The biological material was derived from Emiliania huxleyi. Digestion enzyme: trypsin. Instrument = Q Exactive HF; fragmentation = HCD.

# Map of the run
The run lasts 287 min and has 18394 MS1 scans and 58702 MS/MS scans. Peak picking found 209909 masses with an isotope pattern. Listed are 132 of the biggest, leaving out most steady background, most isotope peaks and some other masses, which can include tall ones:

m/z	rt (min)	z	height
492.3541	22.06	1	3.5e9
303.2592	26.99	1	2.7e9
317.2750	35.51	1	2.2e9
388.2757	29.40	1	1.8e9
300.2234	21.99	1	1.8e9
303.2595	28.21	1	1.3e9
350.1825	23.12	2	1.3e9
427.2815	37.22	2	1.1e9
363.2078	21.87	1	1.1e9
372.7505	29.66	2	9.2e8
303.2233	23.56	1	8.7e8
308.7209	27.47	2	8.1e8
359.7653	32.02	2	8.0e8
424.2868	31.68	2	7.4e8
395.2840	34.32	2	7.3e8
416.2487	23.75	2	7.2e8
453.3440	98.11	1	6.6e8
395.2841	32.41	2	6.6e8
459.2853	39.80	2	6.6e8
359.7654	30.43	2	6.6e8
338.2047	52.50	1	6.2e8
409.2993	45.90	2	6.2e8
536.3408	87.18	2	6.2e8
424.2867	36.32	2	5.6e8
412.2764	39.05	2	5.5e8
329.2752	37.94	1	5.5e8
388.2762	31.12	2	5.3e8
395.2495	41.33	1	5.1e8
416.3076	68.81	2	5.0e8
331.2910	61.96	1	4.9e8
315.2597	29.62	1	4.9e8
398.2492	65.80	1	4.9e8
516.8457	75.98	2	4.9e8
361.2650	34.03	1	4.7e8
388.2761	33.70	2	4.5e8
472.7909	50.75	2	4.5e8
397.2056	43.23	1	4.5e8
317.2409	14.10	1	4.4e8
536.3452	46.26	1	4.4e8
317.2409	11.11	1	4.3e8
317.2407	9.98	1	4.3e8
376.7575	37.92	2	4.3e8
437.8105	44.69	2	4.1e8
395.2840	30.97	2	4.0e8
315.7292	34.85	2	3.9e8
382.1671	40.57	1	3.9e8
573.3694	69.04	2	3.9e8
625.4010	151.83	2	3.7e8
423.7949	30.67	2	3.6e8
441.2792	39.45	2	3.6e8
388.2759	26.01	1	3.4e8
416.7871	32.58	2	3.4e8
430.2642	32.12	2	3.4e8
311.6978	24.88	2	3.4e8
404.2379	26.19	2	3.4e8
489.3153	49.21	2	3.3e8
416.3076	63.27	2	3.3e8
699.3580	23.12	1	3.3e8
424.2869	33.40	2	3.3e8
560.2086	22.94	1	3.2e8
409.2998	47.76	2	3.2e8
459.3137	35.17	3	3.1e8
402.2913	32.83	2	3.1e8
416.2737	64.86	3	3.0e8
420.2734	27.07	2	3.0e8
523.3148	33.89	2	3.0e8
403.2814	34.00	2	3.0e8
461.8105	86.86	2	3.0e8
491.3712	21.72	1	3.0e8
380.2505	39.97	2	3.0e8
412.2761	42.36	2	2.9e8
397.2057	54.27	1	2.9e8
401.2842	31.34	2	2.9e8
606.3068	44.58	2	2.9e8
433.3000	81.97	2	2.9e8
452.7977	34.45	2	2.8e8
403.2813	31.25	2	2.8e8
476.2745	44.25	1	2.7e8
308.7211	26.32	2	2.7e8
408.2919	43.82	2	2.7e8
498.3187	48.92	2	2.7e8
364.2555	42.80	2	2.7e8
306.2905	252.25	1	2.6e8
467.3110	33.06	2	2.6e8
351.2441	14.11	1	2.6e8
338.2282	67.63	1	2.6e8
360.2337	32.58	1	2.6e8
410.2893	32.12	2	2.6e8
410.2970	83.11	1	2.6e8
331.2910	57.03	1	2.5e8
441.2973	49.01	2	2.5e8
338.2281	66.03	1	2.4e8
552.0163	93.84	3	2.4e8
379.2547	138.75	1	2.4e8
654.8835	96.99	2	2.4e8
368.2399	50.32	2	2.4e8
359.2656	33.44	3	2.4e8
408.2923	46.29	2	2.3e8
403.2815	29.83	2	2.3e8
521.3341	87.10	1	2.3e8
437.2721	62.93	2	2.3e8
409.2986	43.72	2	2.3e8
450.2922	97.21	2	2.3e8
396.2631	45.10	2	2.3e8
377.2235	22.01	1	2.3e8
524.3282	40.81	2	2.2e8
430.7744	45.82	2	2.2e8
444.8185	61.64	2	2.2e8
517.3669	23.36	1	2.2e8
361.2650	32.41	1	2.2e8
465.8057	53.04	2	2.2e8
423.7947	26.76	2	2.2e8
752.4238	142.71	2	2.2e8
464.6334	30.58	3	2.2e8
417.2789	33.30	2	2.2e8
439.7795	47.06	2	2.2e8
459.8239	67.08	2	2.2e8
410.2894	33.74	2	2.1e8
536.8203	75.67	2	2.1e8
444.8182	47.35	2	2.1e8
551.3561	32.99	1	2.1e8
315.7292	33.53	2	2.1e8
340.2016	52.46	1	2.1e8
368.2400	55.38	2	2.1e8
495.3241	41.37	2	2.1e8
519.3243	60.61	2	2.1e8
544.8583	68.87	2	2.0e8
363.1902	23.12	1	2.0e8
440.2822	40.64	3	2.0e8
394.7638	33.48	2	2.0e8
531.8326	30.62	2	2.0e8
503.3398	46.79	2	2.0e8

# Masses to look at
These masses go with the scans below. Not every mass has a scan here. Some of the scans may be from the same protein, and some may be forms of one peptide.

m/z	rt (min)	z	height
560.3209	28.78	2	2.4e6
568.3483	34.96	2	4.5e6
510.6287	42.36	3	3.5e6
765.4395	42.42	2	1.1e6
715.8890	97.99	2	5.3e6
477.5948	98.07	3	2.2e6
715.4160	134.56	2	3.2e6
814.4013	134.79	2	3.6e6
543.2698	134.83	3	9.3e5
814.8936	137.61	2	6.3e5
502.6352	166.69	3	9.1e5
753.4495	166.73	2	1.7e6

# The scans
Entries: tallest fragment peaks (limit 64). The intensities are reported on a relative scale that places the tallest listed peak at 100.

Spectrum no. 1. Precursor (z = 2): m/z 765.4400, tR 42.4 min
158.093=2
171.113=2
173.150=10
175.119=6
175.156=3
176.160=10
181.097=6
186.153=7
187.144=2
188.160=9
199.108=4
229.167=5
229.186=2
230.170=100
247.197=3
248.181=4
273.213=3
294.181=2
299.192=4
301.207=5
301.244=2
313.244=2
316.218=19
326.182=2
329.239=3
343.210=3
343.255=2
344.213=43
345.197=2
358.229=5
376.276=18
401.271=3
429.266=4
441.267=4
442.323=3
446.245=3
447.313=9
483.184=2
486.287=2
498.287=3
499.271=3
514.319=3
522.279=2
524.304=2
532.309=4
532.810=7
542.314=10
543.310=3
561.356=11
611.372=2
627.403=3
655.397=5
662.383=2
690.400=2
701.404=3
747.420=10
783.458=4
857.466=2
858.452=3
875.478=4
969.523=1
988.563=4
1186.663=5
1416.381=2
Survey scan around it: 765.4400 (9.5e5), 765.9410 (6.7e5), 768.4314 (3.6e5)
What it could be: {"(tmt)-NPTLQGENAK(tmt)": "near certain"}
Peak labels:
158.093=2 ?
171.113=2 ?
173.150=10 ?
175.119=6 ?
175.156=3 ?
176.160=10 ?
181.097=6 ?
186.153=7 ?
187.144=2 ?
188.160=9 ?
199.108=4 ?
229.167=5 ?
229.186=2 ?
230.170=100 intact tag
247.197=3 ?
248.181=4 ?
273.213=3 ?
294.181=2 ?
299.192=4 ?
301.207=5 ?
301.244=2 ?
313.244=2 ?
316.218=19 a1
326.182=2 ?
329.239=3 ?
343.210=3 ?
343.255=2 ?
344.213=43 b1
345.197=2 ?
358.229=5 ?
376.276=18 y1
401.271=3 ?
429.266=4 ?
441.267=4 b2
442.323=3 ?
446.245=3 ?
447.313=9 y2
483.184=2 ?
486.287=2 ?
498.287=3 ?
499.271=3 ?
514.319=3 a3
522.279=2 ?
524.304=2 b3-H2O
532.309=4 ?
532.810=7 ?
542.314=10 b3
543.310=3 ?
561.356=11 y3
611.372=2 ?
627.403=3 a4
655.397=5 b4
662.383=2 ?
690.400=2 y4
701.404=3 ?
747.420=10 y5
783.458=4 b5
857.466=2 y6-H2O
858.452=3 y6-NH3
875.478=4 y6
969.523=1 b7
988.563=4 y7
1186.663=5 y9
1416.381=2 ?

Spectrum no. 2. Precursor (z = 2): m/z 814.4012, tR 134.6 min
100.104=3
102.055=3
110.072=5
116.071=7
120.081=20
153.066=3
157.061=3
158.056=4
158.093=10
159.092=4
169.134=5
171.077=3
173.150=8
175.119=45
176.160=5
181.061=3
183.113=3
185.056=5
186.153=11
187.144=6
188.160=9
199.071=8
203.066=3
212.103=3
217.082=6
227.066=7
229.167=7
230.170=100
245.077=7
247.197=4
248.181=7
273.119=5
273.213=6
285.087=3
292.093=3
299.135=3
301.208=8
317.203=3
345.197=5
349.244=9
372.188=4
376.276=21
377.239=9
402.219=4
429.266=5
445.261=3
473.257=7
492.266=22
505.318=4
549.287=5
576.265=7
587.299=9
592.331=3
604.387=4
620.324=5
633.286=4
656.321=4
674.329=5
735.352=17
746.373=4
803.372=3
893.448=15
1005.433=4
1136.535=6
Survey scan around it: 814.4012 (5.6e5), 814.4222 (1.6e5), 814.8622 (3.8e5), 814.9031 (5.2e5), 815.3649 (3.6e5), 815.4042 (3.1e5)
What it could be: {"(tmt)-FDGADFSNGVVDR": "near certain"}
Peak labels:
100.104=3 ?
102.055=3 ?
110.072=5 ?
116.071=7 ?
120.081=20 Imm-F
153.066=3 ?
157.061=3 ?
158.056=4 ?
158.093=10 y1-NH3
159.092=4 ?
169.134=5 ?
171.077=3 ?
173.150=8 ?
175.119=45 y1
176.160=5 ?
181.061=3 ?
183.113=3 ?
185.056=5 ?
186.153=11 ?
187.144=6 ?
188.160=9 ?
199.071=8 ?
203.066=3 ?
212.103=3 ?
217.082=6 ?
227.066=7 ?
229.167=7 ?
230.170=100 intact tag
245.077=7 ?
247.197=4 ?
248.181=7 ?
273.119=5 y2-NH3
273.213=6 ?
285.087=3 ?
292.093=3 ?
299.135=3 ?
301.208=8 ?
317.203=3 ?
345.197=5 ?
349.244=9 a1
372.188=4 y3-NH3
376.276=21 ?
377.239=9 b1
402.219=4 ?
429.266=5 ?
445.261=3 ?
473.257=7 ?
492.266=22 b2
505.318=4 ?
549.287=5 b3
576.265=7 ?
587.299=9 ?
592.331=3 a4
604.387=4 ?
620.324=5 b4
633.286=4 ?
656.321=4 ?
674.329=5 ?
735.352=17 b5
746.373=4 y7
803.372=3 ?
893.448=15 y8
1005.433=4 ?
1136.535=6 y11

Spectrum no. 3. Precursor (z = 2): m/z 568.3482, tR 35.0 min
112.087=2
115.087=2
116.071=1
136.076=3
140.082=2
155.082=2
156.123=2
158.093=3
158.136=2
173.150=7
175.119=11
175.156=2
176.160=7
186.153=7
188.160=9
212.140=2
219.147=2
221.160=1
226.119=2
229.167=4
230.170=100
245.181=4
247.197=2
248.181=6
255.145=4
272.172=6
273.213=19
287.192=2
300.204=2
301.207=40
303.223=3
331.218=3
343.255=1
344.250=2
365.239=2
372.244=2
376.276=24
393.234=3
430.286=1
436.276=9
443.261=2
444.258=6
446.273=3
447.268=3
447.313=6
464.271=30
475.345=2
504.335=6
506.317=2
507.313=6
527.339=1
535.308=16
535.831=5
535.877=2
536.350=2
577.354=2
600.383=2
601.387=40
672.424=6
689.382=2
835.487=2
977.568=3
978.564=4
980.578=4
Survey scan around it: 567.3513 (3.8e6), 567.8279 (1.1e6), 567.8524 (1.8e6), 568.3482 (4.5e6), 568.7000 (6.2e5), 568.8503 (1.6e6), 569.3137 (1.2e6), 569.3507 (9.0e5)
What it could be: {"(tmt)-AYAPGAK(tmt)": "near certain"}
Peak labels:
112.087=2 ?
115.087=2 ?
116.071=1 ?
136.076=3 Imm-Y
140.082=2 ?
155.082=2 internal-PG
156.123=2 ?
158.093=3 ?
158.136=2 ?
173.150=7 ?
175.119=11 ?
175.156=2 ?
176.160=7 ?
186.153=7 ?
188.160=9 ?
212.140=2 ?
219.147=2 ?
221.160=1 ?
226.119=2 internal-APG
229.167=4 ?
230.170=100 intact tag
245.181=4 ?
247.197=2 ?
248.181=6 ?
255.145=4 ?
272.172=6 ?
273.213=19 a1
287.192=2 ?
300.204=2 ?
301.207=40 b1
303.223=3 ?
331.218=3 ?
343.255=1 ?
344.250=2 ?
365.239=2 ?
372.244=2 ?
376.276=24 y1
393.234=3 ?
430.286=1 y2-NH3
436.276=9 a2
443.261=2 ?
444.258=6 ?
446.273=3 ?
447.268=3 ?
447.313=6 y2
464.271=30 b2
475.345=2 ?
504.335=6 y3
506.317=2 ?
507.313=6 a3
527.339=1 ?
535.308=16 b3
535.831=5 ?
535.877=2 ?
536.350=2 ?
577.354=2 ?
600.383=2 ?
601.387=40 y4
672.424=6 y5
689.382=2 b5
835.487=2 y6
977.568=3 ?
978.564=4 ?
980.578=4 ?

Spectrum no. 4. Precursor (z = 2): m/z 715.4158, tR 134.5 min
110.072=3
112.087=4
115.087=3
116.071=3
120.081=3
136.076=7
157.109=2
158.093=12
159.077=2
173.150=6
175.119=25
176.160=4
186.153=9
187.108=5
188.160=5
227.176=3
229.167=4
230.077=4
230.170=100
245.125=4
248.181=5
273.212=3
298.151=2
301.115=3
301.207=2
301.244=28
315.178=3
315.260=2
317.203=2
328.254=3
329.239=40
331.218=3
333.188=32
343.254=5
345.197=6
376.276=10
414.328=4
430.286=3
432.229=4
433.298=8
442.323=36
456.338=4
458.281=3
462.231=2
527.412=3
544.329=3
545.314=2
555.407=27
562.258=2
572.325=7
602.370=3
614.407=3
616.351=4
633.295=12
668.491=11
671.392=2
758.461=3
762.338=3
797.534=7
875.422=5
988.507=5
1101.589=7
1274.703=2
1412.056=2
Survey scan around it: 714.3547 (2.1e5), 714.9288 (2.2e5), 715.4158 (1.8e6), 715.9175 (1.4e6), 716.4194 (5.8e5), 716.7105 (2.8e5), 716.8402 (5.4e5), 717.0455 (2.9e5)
What it could be: {"(tmt)-VLLIEAGGDASR": "near certain"}
Peak labels:
110.072=3 ?
112.087=4 Imm-R-NH3
115.087=3 ?
116.071=3 ?
120.081=3 ?
136.076=7 ?
157.109=2 y1-H2O
158.093=12 y1-NH3
159.077=2 internal-AS
173.150=6 ?
175.119=25 y1
176.160=4 ?
186.153=9 ?
187.108=5 ?
188.160=5 ?
227.176=3 internal-LL
229.167=4 ?
230.077=4 internal-GGD
230.170=100 intact tag
245.125=4 y2-NH3
248.181=5 ?
273.212=3 ?
298.151=2 ?
301.115=3 internal-AGGD
301.207=2 ?
301.244=28 a1
315.178=3 y3-H2O
315.260=2 ?
317.203=2 ?
328.254=3 ?
329.239=40 b1
331.218=3 ?
333.188=32 y3
343.254=5 ?
345.197=6 ?
376.276=10 ?
414.328=4 a2
430.286=3 ?
432.229=4 ?
433.298=8 ?
442.323=36 b2
456.338=4 ?
458.281=3 ?
462.231=2 ?
527.412=3 a3
544.329=3 ?
545.314=2 ?
555.407=27 b3
562.258=2 y6
572.325=7 ?
602.370=3 ?
614.407=3 ?
616.351=4 ?
633.295=12 y7
668.491=11 b4
671.392=2 ?
758.461=3 ?
762.338=3 y8
797.534=7 b5
875.422=5 y9
988.507=5 y10
1101.589=7 y11
1274.703=2 ?
1412.056=2 ?

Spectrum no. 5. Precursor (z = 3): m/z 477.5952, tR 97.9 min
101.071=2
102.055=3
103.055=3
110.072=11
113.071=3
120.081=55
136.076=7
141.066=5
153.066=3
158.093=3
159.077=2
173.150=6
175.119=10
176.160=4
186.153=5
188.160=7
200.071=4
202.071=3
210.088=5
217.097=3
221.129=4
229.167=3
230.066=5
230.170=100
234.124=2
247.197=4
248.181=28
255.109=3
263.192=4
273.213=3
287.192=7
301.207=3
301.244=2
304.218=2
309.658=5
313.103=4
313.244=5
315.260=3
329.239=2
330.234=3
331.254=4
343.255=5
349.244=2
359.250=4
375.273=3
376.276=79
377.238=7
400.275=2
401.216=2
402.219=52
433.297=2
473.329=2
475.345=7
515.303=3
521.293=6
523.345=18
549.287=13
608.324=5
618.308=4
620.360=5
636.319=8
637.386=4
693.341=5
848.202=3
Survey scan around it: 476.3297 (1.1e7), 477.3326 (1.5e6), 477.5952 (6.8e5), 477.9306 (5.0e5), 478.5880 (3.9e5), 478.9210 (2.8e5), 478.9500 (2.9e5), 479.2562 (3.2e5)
What it could be: {"(tmt)-GDFSGTNFK(tmt)": "near certain"}
Peak labels:
101.071=2 ?
102.055=3 ?
103.055=3 ?
110.072=11 ?
113.071=3 ?
120.081=55 Imm-F
136.076=7 ?
141.066=5 internal-GT-H2O
153.066=3 ?
158.093=3 ?
159.077=2 internal-GT
173.150=6 ?
175.119=10 ?
176.160=4 ?
186.153=5 ?
188.160=7 ?
200.071=4 ?
202.071=3 ?
210.088=5 ?
217.097=3 ?
221.129=4 ?
229.167=3 ?
230.066=5 ?
230.170=100 intact tag
234.124=2 ?
247.197=4 ?
248.181=28 ?
255.109=3 ?
263.192=4 ?
273.213=3 ?
287.192=7 b1
301.207=3 ?
301.244=2 ?
304.218=2 ?
309.658=5 ?
313.103=4 ?
313.244=5 ?
315.260=3 ?
329.239=2 ?
330.234=3 ?
331.254=4 ?
343.255=5 ?
349.244=2 ?
359.250=4 y1-NH3
375.273=3 ?
376.276=79 y1
377.238=7 ?
400.275=2 ?
401.216=2 ?
402.219=52 b2
433.297=2 ?
473.329=2 ?
475.345=7 ?
515.303=3 ?
521.293=6 a3
523.345=18 y2
549.287=13 b3
608.324=5 a4
618.308=4 b4-H2O
620.360=5 y3-NH3
636.319=8 b4
637.386=4 y3
693.341=5 b5
848.202=3 ?

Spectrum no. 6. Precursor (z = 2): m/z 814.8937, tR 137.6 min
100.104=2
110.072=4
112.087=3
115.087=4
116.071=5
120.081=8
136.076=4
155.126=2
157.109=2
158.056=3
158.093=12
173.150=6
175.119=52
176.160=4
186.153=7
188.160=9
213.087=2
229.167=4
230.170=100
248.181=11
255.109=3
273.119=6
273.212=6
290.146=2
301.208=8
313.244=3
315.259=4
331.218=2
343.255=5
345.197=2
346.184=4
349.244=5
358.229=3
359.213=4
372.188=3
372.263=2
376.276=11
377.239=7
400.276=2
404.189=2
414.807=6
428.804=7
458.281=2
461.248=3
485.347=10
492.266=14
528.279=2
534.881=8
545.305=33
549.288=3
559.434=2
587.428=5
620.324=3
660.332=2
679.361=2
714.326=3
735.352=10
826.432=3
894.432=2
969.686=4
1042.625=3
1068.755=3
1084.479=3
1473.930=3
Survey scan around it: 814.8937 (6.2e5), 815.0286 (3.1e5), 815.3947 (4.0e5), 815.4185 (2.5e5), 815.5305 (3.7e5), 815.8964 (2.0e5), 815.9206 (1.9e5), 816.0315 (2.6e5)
Compared with scan 2, the neutral mass is about 0.98 Da heavier. Shared peaks include scan 2's b1, b2, b3, b4, b5 and y1. Moved by the same mass: scan 2's y8 to 894.43.
What it could be: {"(tmt)-FDGADFSN(deam)GVVDR": "near certain"}
Peak labels:
100.104=2 ?
110.072=4 ?
112.087=3 Imm-R-NH3
115.087=4 ?
116.071=5 ?
120.081=8 Imm-F
136.076=4 ?
155.126=2 ?
157.109=2 y1-H2O
158.056=3 ?
158.093=12 y1-NH3
173.150=6 ?
175.119=52 y1
176.160=4 ?
186.153=7 ?
188.160=9 ?
213.087=2 ?
229.167=4 ?
230.170=100 intact tag
248.181=11 ?
255.109=3 ?
273.119=6 y2-NH3
273.212=6 ?
290.146=2 y2
301.208=8 ?
313.244=3 ?
315.259=4 ?
331.218=2 ?
343.255=5 ?
345.197=2 ?
346.184=4 ?
349.244=5 a1
358.229=3 ?
359.213=4 ?
372.188=3 y3-NH3
372.263=2 ?
376.276=11 ?
377.239=7 b1
400.276=2 ?
404.189=2 ?
414.807=6 ?
428.804=7 ?
458.281=2 ?
461.248=3 ?
485.347=10 ?
492.266=14 b2
528.279=2 y5-NH3
534.881=8 ?
545.305=33 y5
549.288=3 b3
559.434=2 ?
587.428=5 ?
620.324=3 b4
660.332=2 y6
679.361=2 ?
714.326=3 ?
735.352=10 b5
826.432=3 ?
894.432=2 y8
969.686=4 ?
1042.625=3 ?
1068.755=3 ?
1084.479=3 b8
1473.930=3 ?

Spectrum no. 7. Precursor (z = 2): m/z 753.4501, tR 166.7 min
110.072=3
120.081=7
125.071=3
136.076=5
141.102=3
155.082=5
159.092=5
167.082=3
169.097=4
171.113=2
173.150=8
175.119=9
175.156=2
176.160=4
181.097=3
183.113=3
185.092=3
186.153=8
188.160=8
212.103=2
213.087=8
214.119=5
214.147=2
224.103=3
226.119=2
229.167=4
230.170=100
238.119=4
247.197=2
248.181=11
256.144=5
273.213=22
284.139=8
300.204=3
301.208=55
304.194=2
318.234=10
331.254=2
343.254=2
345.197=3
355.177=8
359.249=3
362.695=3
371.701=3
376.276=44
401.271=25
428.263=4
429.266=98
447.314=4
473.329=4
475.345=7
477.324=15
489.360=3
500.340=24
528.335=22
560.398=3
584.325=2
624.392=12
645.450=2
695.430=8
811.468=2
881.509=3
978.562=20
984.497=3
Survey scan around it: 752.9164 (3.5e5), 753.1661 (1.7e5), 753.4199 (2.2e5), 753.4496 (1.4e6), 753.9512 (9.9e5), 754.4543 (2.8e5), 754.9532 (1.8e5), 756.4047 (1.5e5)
What it could be: {"(tmt)-AQVPWAFTK(tmt)": "near certain"}
Peak labels:
110.072=3 ?
120.081=7 Imm-F
125.071=3 ?
136.076=5 ?
141.102=3 ?
155.082=5 ?
159.092=5 Imm-W
167.082=3 ?
169.097=4 ?
171.113=2 ?
173.150=8 ?
175.119=9 ?
175.156=2 ?
176.160=4 ?
181.097=3 ?
183.113=3 ?
185.092=3 ?
186.153=8 ?
188.160=8 ?
212.103=2 ?
213.087=8 ?
214.119=5 ?
214.147=2 ?
224.103=3 ?
226.119=2 ?
229.167=4 ?
230.170=100 intact tag
238.119=4 ?
247.197=2 ?
248.181=11 ?
256.144=5 internal-PW-CO
273.213=22 a1
284.139=8 internal-PW
300.204=3 ?
301.208=55 b1
304.194=2 ?
318.234=10 ?
331.254=2 ?
343.254=2 ?
345.197=3 ?
355.177=8 internal-PWA
359.249=3 y1-NH3
362.695=3 ?
371.701=3 ?
376.276=44 y1
401.271=25 a2
428.263=4 ?
429.266=98 b2
447.314=4 ?
473.329=4 ?
475.345=7 ?
477.324=15 y2
489.360=3 ?
500.340=24 a3
528.335=22 b3
560.398=3 ?
584.325=2 ?
624.392=12 y3
645.450=2 ?
695.430=8 y4
811.468=2 b5
881.509=3 y5
978.562=20 y6
984.497=3 ?

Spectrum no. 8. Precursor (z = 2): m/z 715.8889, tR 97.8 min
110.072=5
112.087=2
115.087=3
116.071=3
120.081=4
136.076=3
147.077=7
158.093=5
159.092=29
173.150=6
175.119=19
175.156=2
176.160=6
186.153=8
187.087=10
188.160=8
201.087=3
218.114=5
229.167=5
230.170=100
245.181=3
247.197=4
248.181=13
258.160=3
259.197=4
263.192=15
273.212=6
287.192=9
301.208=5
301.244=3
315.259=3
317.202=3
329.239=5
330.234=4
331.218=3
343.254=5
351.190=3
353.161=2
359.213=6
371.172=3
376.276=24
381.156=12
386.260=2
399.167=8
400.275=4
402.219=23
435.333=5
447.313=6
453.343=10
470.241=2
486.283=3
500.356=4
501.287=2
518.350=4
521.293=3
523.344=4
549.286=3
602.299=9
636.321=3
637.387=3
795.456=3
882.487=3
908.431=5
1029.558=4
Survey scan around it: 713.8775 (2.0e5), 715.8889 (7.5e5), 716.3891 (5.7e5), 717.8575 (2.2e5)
The same neutral mass as scan 5, at another charge and at about the same time. The peaks in common include scan 5's b1, b2, b3, b4, y1, y2 and y3.
What it could be: {"(tmt)-GDFSGTNFK(tmt)": "near certain"}
Peak labels:
110.072=5 ?
112.087=2 ?
115.087=3 ?
116.071=3 ?
120.081=4 Imm-F
136.076=3 ?
147.077=7 ?
158.093=5 ?
159.092=29 ?
173.150=6 ?
175.119=19 ?
175.156=2 ?
176.160=6 ?
186.153=8 ?
187.087=10 ?
188.160=8 ?
201.087=3 ?
218.114=5 ?
229.167=5 ?
230.170=100 intact tag
245.181=3 ?
247.197=4 ?
248.181=13 ?
258.160=3 ?
259.197=4 a1
263.192=15 ?
273.212=6 ?
287.192=9 b1
301.208=5 ?
301.244=3 ?
315.259=3 ?
317.202=3 ?
329.239=5 ?
330.234=4 ?
331.218=3 ?
343.254=5 ?
351.190=3 ?
353.161=2 ?
359.213=6 ?
371.172=3 ?
376.276=24 y1
381.156=12 ?
386.260=2 ?
399.167=8 ?
400.275=4 ?
402.219=23 b2
435.333=5 ?
447.313=6 ?
453.343=10 ?
470.241=2 ?
486.283=3 ?
500.356=4 ?
501.287=2 ?
518.350=4 ?
521.293=3 a3
523.344=4 y2
549.286=3 b3
602.299=9 ?
636.321=3 b4
637.387=3 y3
795.456=3 y5
882.487=3 y6
908.431=5 b7
1029.558=4 y7

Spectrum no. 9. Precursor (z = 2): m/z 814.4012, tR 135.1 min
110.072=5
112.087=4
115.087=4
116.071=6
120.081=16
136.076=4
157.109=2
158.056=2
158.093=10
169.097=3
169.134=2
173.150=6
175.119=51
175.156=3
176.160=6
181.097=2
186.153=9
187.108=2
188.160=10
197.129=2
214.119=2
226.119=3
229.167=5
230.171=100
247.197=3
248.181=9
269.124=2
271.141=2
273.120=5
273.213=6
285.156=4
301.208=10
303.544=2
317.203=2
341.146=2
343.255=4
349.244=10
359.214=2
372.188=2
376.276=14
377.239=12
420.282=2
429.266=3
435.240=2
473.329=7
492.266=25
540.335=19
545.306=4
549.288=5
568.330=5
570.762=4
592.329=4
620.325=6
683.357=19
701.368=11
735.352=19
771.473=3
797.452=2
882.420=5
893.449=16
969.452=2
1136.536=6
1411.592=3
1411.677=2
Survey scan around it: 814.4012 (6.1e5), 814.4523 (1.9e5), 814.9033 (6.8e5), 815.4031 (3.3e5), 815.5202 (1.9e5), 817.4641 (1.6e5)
Same precursor as scan 2. Recurring here: scan 2's b1, b2, b3, b4, b5, y1, y8 and y11.
What it could be: {"(tmt)-FDGADFSNGVVDR": "near certain"}
Peak labels:
110.072=5 ?
112.087=4 Imm-R-NH3
115.087=4 ?
116.071=6 ?
120.081=16 Imm-F
136.076=4 ?
157.109=2 y1-H2O
158.056=2 ?
158.093=10 y1-NH3
169.097=3 ?
169.134=2 ?
173.150=6 ?
175.119=51 y1
175.156=3 ?
176.160=6 ?
181.097=2 ?
186.153=9 ?
187.108=2 ?
188.160=10 ?
197.129=2 ?
214.119=2 ?
226.119=3 ?
229.167=5 ?
230.171=100 intact tag
247.197=3 ?
248.181=9 ?
269.124=2 ?
271.141=2 internal-NGV
273.120=5 y2-NH3
273.213=6 ?
285.156=4 ?
301.208=10 ?
303.544=2 ?
317.203=2 ?
341.146=2 ?
343.255=4 ?
349.244=10 a1
359.214=2 ?
372.188=2 y3-NH3
376.276=14 ?
377.239=12 b1
420.282=2 ?
429.266=3 ?
435.240=2 ?
473.329=7 ?
492.266=25 b2
540.335=19 ?
545.306=4 y5
549.288=5 b3
568.330=5 ?
570.762=4 ?
592.329=4 a4
620.325=6 b4
683.357=19 ?
701.368=11 ?
735.352=19 b5
771.473=3 ?
797.452=2 ?
882.420=5 b6
893.449=16 y8
969.452=2 b7
1136.536=6 y11
1411.592=3 ?
1411.677=2 ?

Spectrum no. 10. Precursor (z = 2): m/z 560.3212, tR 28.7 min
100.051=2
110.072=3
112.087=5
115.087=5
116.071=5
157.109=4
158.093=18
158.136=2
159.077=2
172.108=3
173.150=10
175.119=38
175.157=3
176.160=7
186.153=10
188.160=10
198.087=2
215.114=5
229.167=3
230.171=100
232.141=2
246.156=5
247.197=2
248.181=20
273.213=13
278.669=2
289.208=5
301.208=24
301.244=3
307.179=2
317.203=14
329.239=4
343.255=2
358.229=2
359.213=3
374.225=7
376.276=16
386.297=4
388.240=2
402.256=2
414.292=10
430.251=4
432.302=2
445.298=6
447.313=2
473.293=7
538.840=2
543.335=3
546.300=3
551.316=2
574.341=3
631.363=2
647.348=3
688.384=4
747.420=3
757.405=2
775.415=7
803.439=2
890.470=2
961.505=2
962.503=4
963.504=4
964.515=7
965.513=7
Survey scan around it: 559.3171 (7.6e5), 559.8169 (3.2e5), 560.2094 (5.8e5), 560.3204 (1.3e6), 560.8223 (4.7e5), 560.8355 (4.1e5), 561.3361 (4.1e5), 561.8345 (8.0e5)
What it could be: {"(tmt)-SGVTGGSLGR": "near certain"}
Peak labels:
100.051=2 ?
110.072=3 ?
112.087=5 Imm-R-NH3
115.087=5 ?
116.071=5 ?
157.109=4 y1-H2O
158.093=18 y1-NH3
158.136=2 ?
159.077=2 ?
172.108=3 ?
173.150=10 ?
175.119=38 y1
175.157=3 ?
176.160=7 ?
186.153=10 ?
188.160=10 ?
198.087=2 ?
215.114=5 y2-NH3
229.167=3 ?
230.171=100 intact tag
232.141=2 y2
246.156=5 ?
247.197=2 ?
248.181=20 ?
273.213=13 ?
278.669=2 ?
289.208=5 a1
301.208=24 ?
301.244=3 ?
307.179=2 ?
317.203=14 b1
329.239=4 ?
343.255=2 ?
358.229=2 ?
359.213=3 ?
374.225=7 b2
376.276=16 ?
386.297=4 ?
388.240=2 ?
402.256=2 ?
414.292=10 ?
430.251=4 ?
432.302=2 ?
445.298=6 a3
447.313=2 ?
473.293=7 b3
538.840=2 ?
543.335=3 ?
546.300=3 y6
551.316=2 p-H2O++
574.341=3 b4
631.363=2 b5
647.348=3 y7
688.384=4 b6
747.420=3 a7
757.405=2 b7-H2O
775.415=7 b7
803.439=2 y9
890.470=2 ?
961.505=2 ?
962.503=4 ?
963.504=4 ?
964.515=7 ?
965.513=7 ?

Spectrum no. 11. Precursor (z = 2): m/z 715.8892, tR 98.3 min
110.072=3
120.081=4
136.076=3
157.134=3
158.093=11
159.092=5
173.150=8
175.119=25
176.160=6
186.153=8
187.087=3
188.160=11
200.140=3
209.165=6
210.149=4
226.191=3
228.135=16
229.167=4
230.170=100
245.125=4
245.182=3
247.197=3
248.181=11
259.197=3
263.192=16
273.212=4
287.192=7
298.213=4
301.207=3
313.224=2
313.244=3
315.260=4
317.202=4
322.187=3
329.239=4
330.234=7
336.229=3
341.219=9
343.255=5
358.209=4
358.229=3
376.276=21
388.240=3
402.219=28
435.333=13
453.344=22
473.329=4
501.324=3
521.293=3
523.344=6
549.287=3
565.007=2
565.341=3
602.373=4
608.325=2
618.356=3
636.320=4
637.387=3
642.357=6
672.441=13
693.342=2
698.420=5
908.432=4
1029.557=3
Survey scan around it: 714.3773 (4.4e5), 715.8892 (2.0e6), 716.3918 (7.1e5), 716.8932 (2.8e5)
Same neutral mass as scan 5, at another charge and at about the same time. Shared peaks include scan 5's b1, b2, b3, b4, b5, y1, y2 and y3.
What it could be: {"(tmt)-GDFSGTNFK(tmt)": "near certain"}
Peak labels:
110.072=3 ?
120.081=4 Imm-F
136.076=3 ?
157.134=3 ?
158.093=11 ?
159.092=5 ?
173.150=8 ?
175.119=25 ?
176.160=6 ?
186.153=8 ?
187.087=3 ?
188.160=11 ?
200.140=3 ?
209.165=6 ?
210.149=4 ?
226.191=3 ?
228.135=16 ?
229.167=4 ?
230.170=100 intact tag
245.125=4 ?
245.182=3 ?
247.197=3 ?
248.181=11 ?
259.197=3 a1
263.192=16 ?
273.212=4 ?
287.192=7 b1
298.213=4 ?
301.207=3 ?
313.224=2 ?
313.244=3 ?
315.260=4 ?
317.202=4 ?
322.187=3 ?
329.239=4 ?
330.234=7 ?
336.229=3 ?
341.219=9 ?
343.255=5 ?
358.209=4 ?
358.229=3 ?
376.276=21 y1
388.240=3 ?
402.219=28 b2
435.333=13 ?
453.344=22 ?
473.329=4 ?
501.324=3 ?
521.293=3 a3
523.344=6 y2
549.287=3 b3
565.007=2 ?
565.341=3 ?
602.373=4 ?
608.325=2 a4
618.356=3 ?
636.320=4 b4
637.387=3 y3
642.357=6 ?
672.441=13 ?
693.342=2 b5
698.420=5 ?
908.432=4 b7
1029.557=3 y7

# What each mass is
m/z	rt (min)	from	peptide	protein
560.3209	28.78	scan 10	(tmt)-SGVTGGSLGR	Choline dehydrogenase (R1FBM9)
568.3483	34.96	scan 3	(tmt)-AYAPGAK(tmt)	Pentapeptide repeat-containing protein (R1FF65)
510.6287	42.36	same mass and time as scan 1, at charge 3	(tmt)-NPTLQGENAK(tmt)	Pentapeptide repeat-containing protein (R1FF65)
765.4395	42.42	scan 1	(tmt)-NPTLQGENAK(tmt)	Pentapeptide repeat-containing protein (R1FF65)
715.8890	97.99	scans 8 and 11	(tmt)-GDFSGTNFK(tmt)	Pentapeptide repeat-containing protein (R1FF65)
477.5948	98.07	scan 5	(tmt)-GDFSGTNFK(tmt)	Pentapeptide repeat-containing protein (R1FF65)
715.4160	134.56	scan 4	(tmt)-VLLIEAGGDASR	Choline dehydrogenase (R1FBM9)
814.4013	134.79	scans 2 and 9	(tmt)-FDGADFSNGVVDR	Pentapeptide repeat-containing protein (R1FF65)
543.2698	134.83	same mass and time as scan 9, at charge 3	(tmt)-FDGADFSNGVVDR	Pentapeptide repeat-containing protein (R1FF65)
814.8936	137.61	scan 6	(tmt)-FDGADFSN(deam)GVVDR	Pentapeptide repeat-containing protein (R1FF65)
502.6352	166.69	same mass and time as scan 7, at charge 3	(tmt)-AQVPWAFTK(tmt)	Choline dehydrogenase (R1FBM9)
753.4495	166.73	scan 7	(tmt)-AQVPWAFTK(tmt)	Choline dehydrogenase (R1FBM9)

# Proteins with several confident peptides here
- Scans 1, 2, 3, 5, 6, 8, 9 and 11: 4 peptides of Pentapeptide repeat-containing protein (EMIHUDRAFT_418190, R1FF65). These scans cover residues 37-45, 52-71 and 128-137 of its 152 residues.
- Scans 4, 7 and 10: 3 peptides of Choline dehydrogenase (EMIHUDRAFT_441720, R1FBM9). These scans cover residues 33-42, 79-90 and 94-102 of its 629 residues.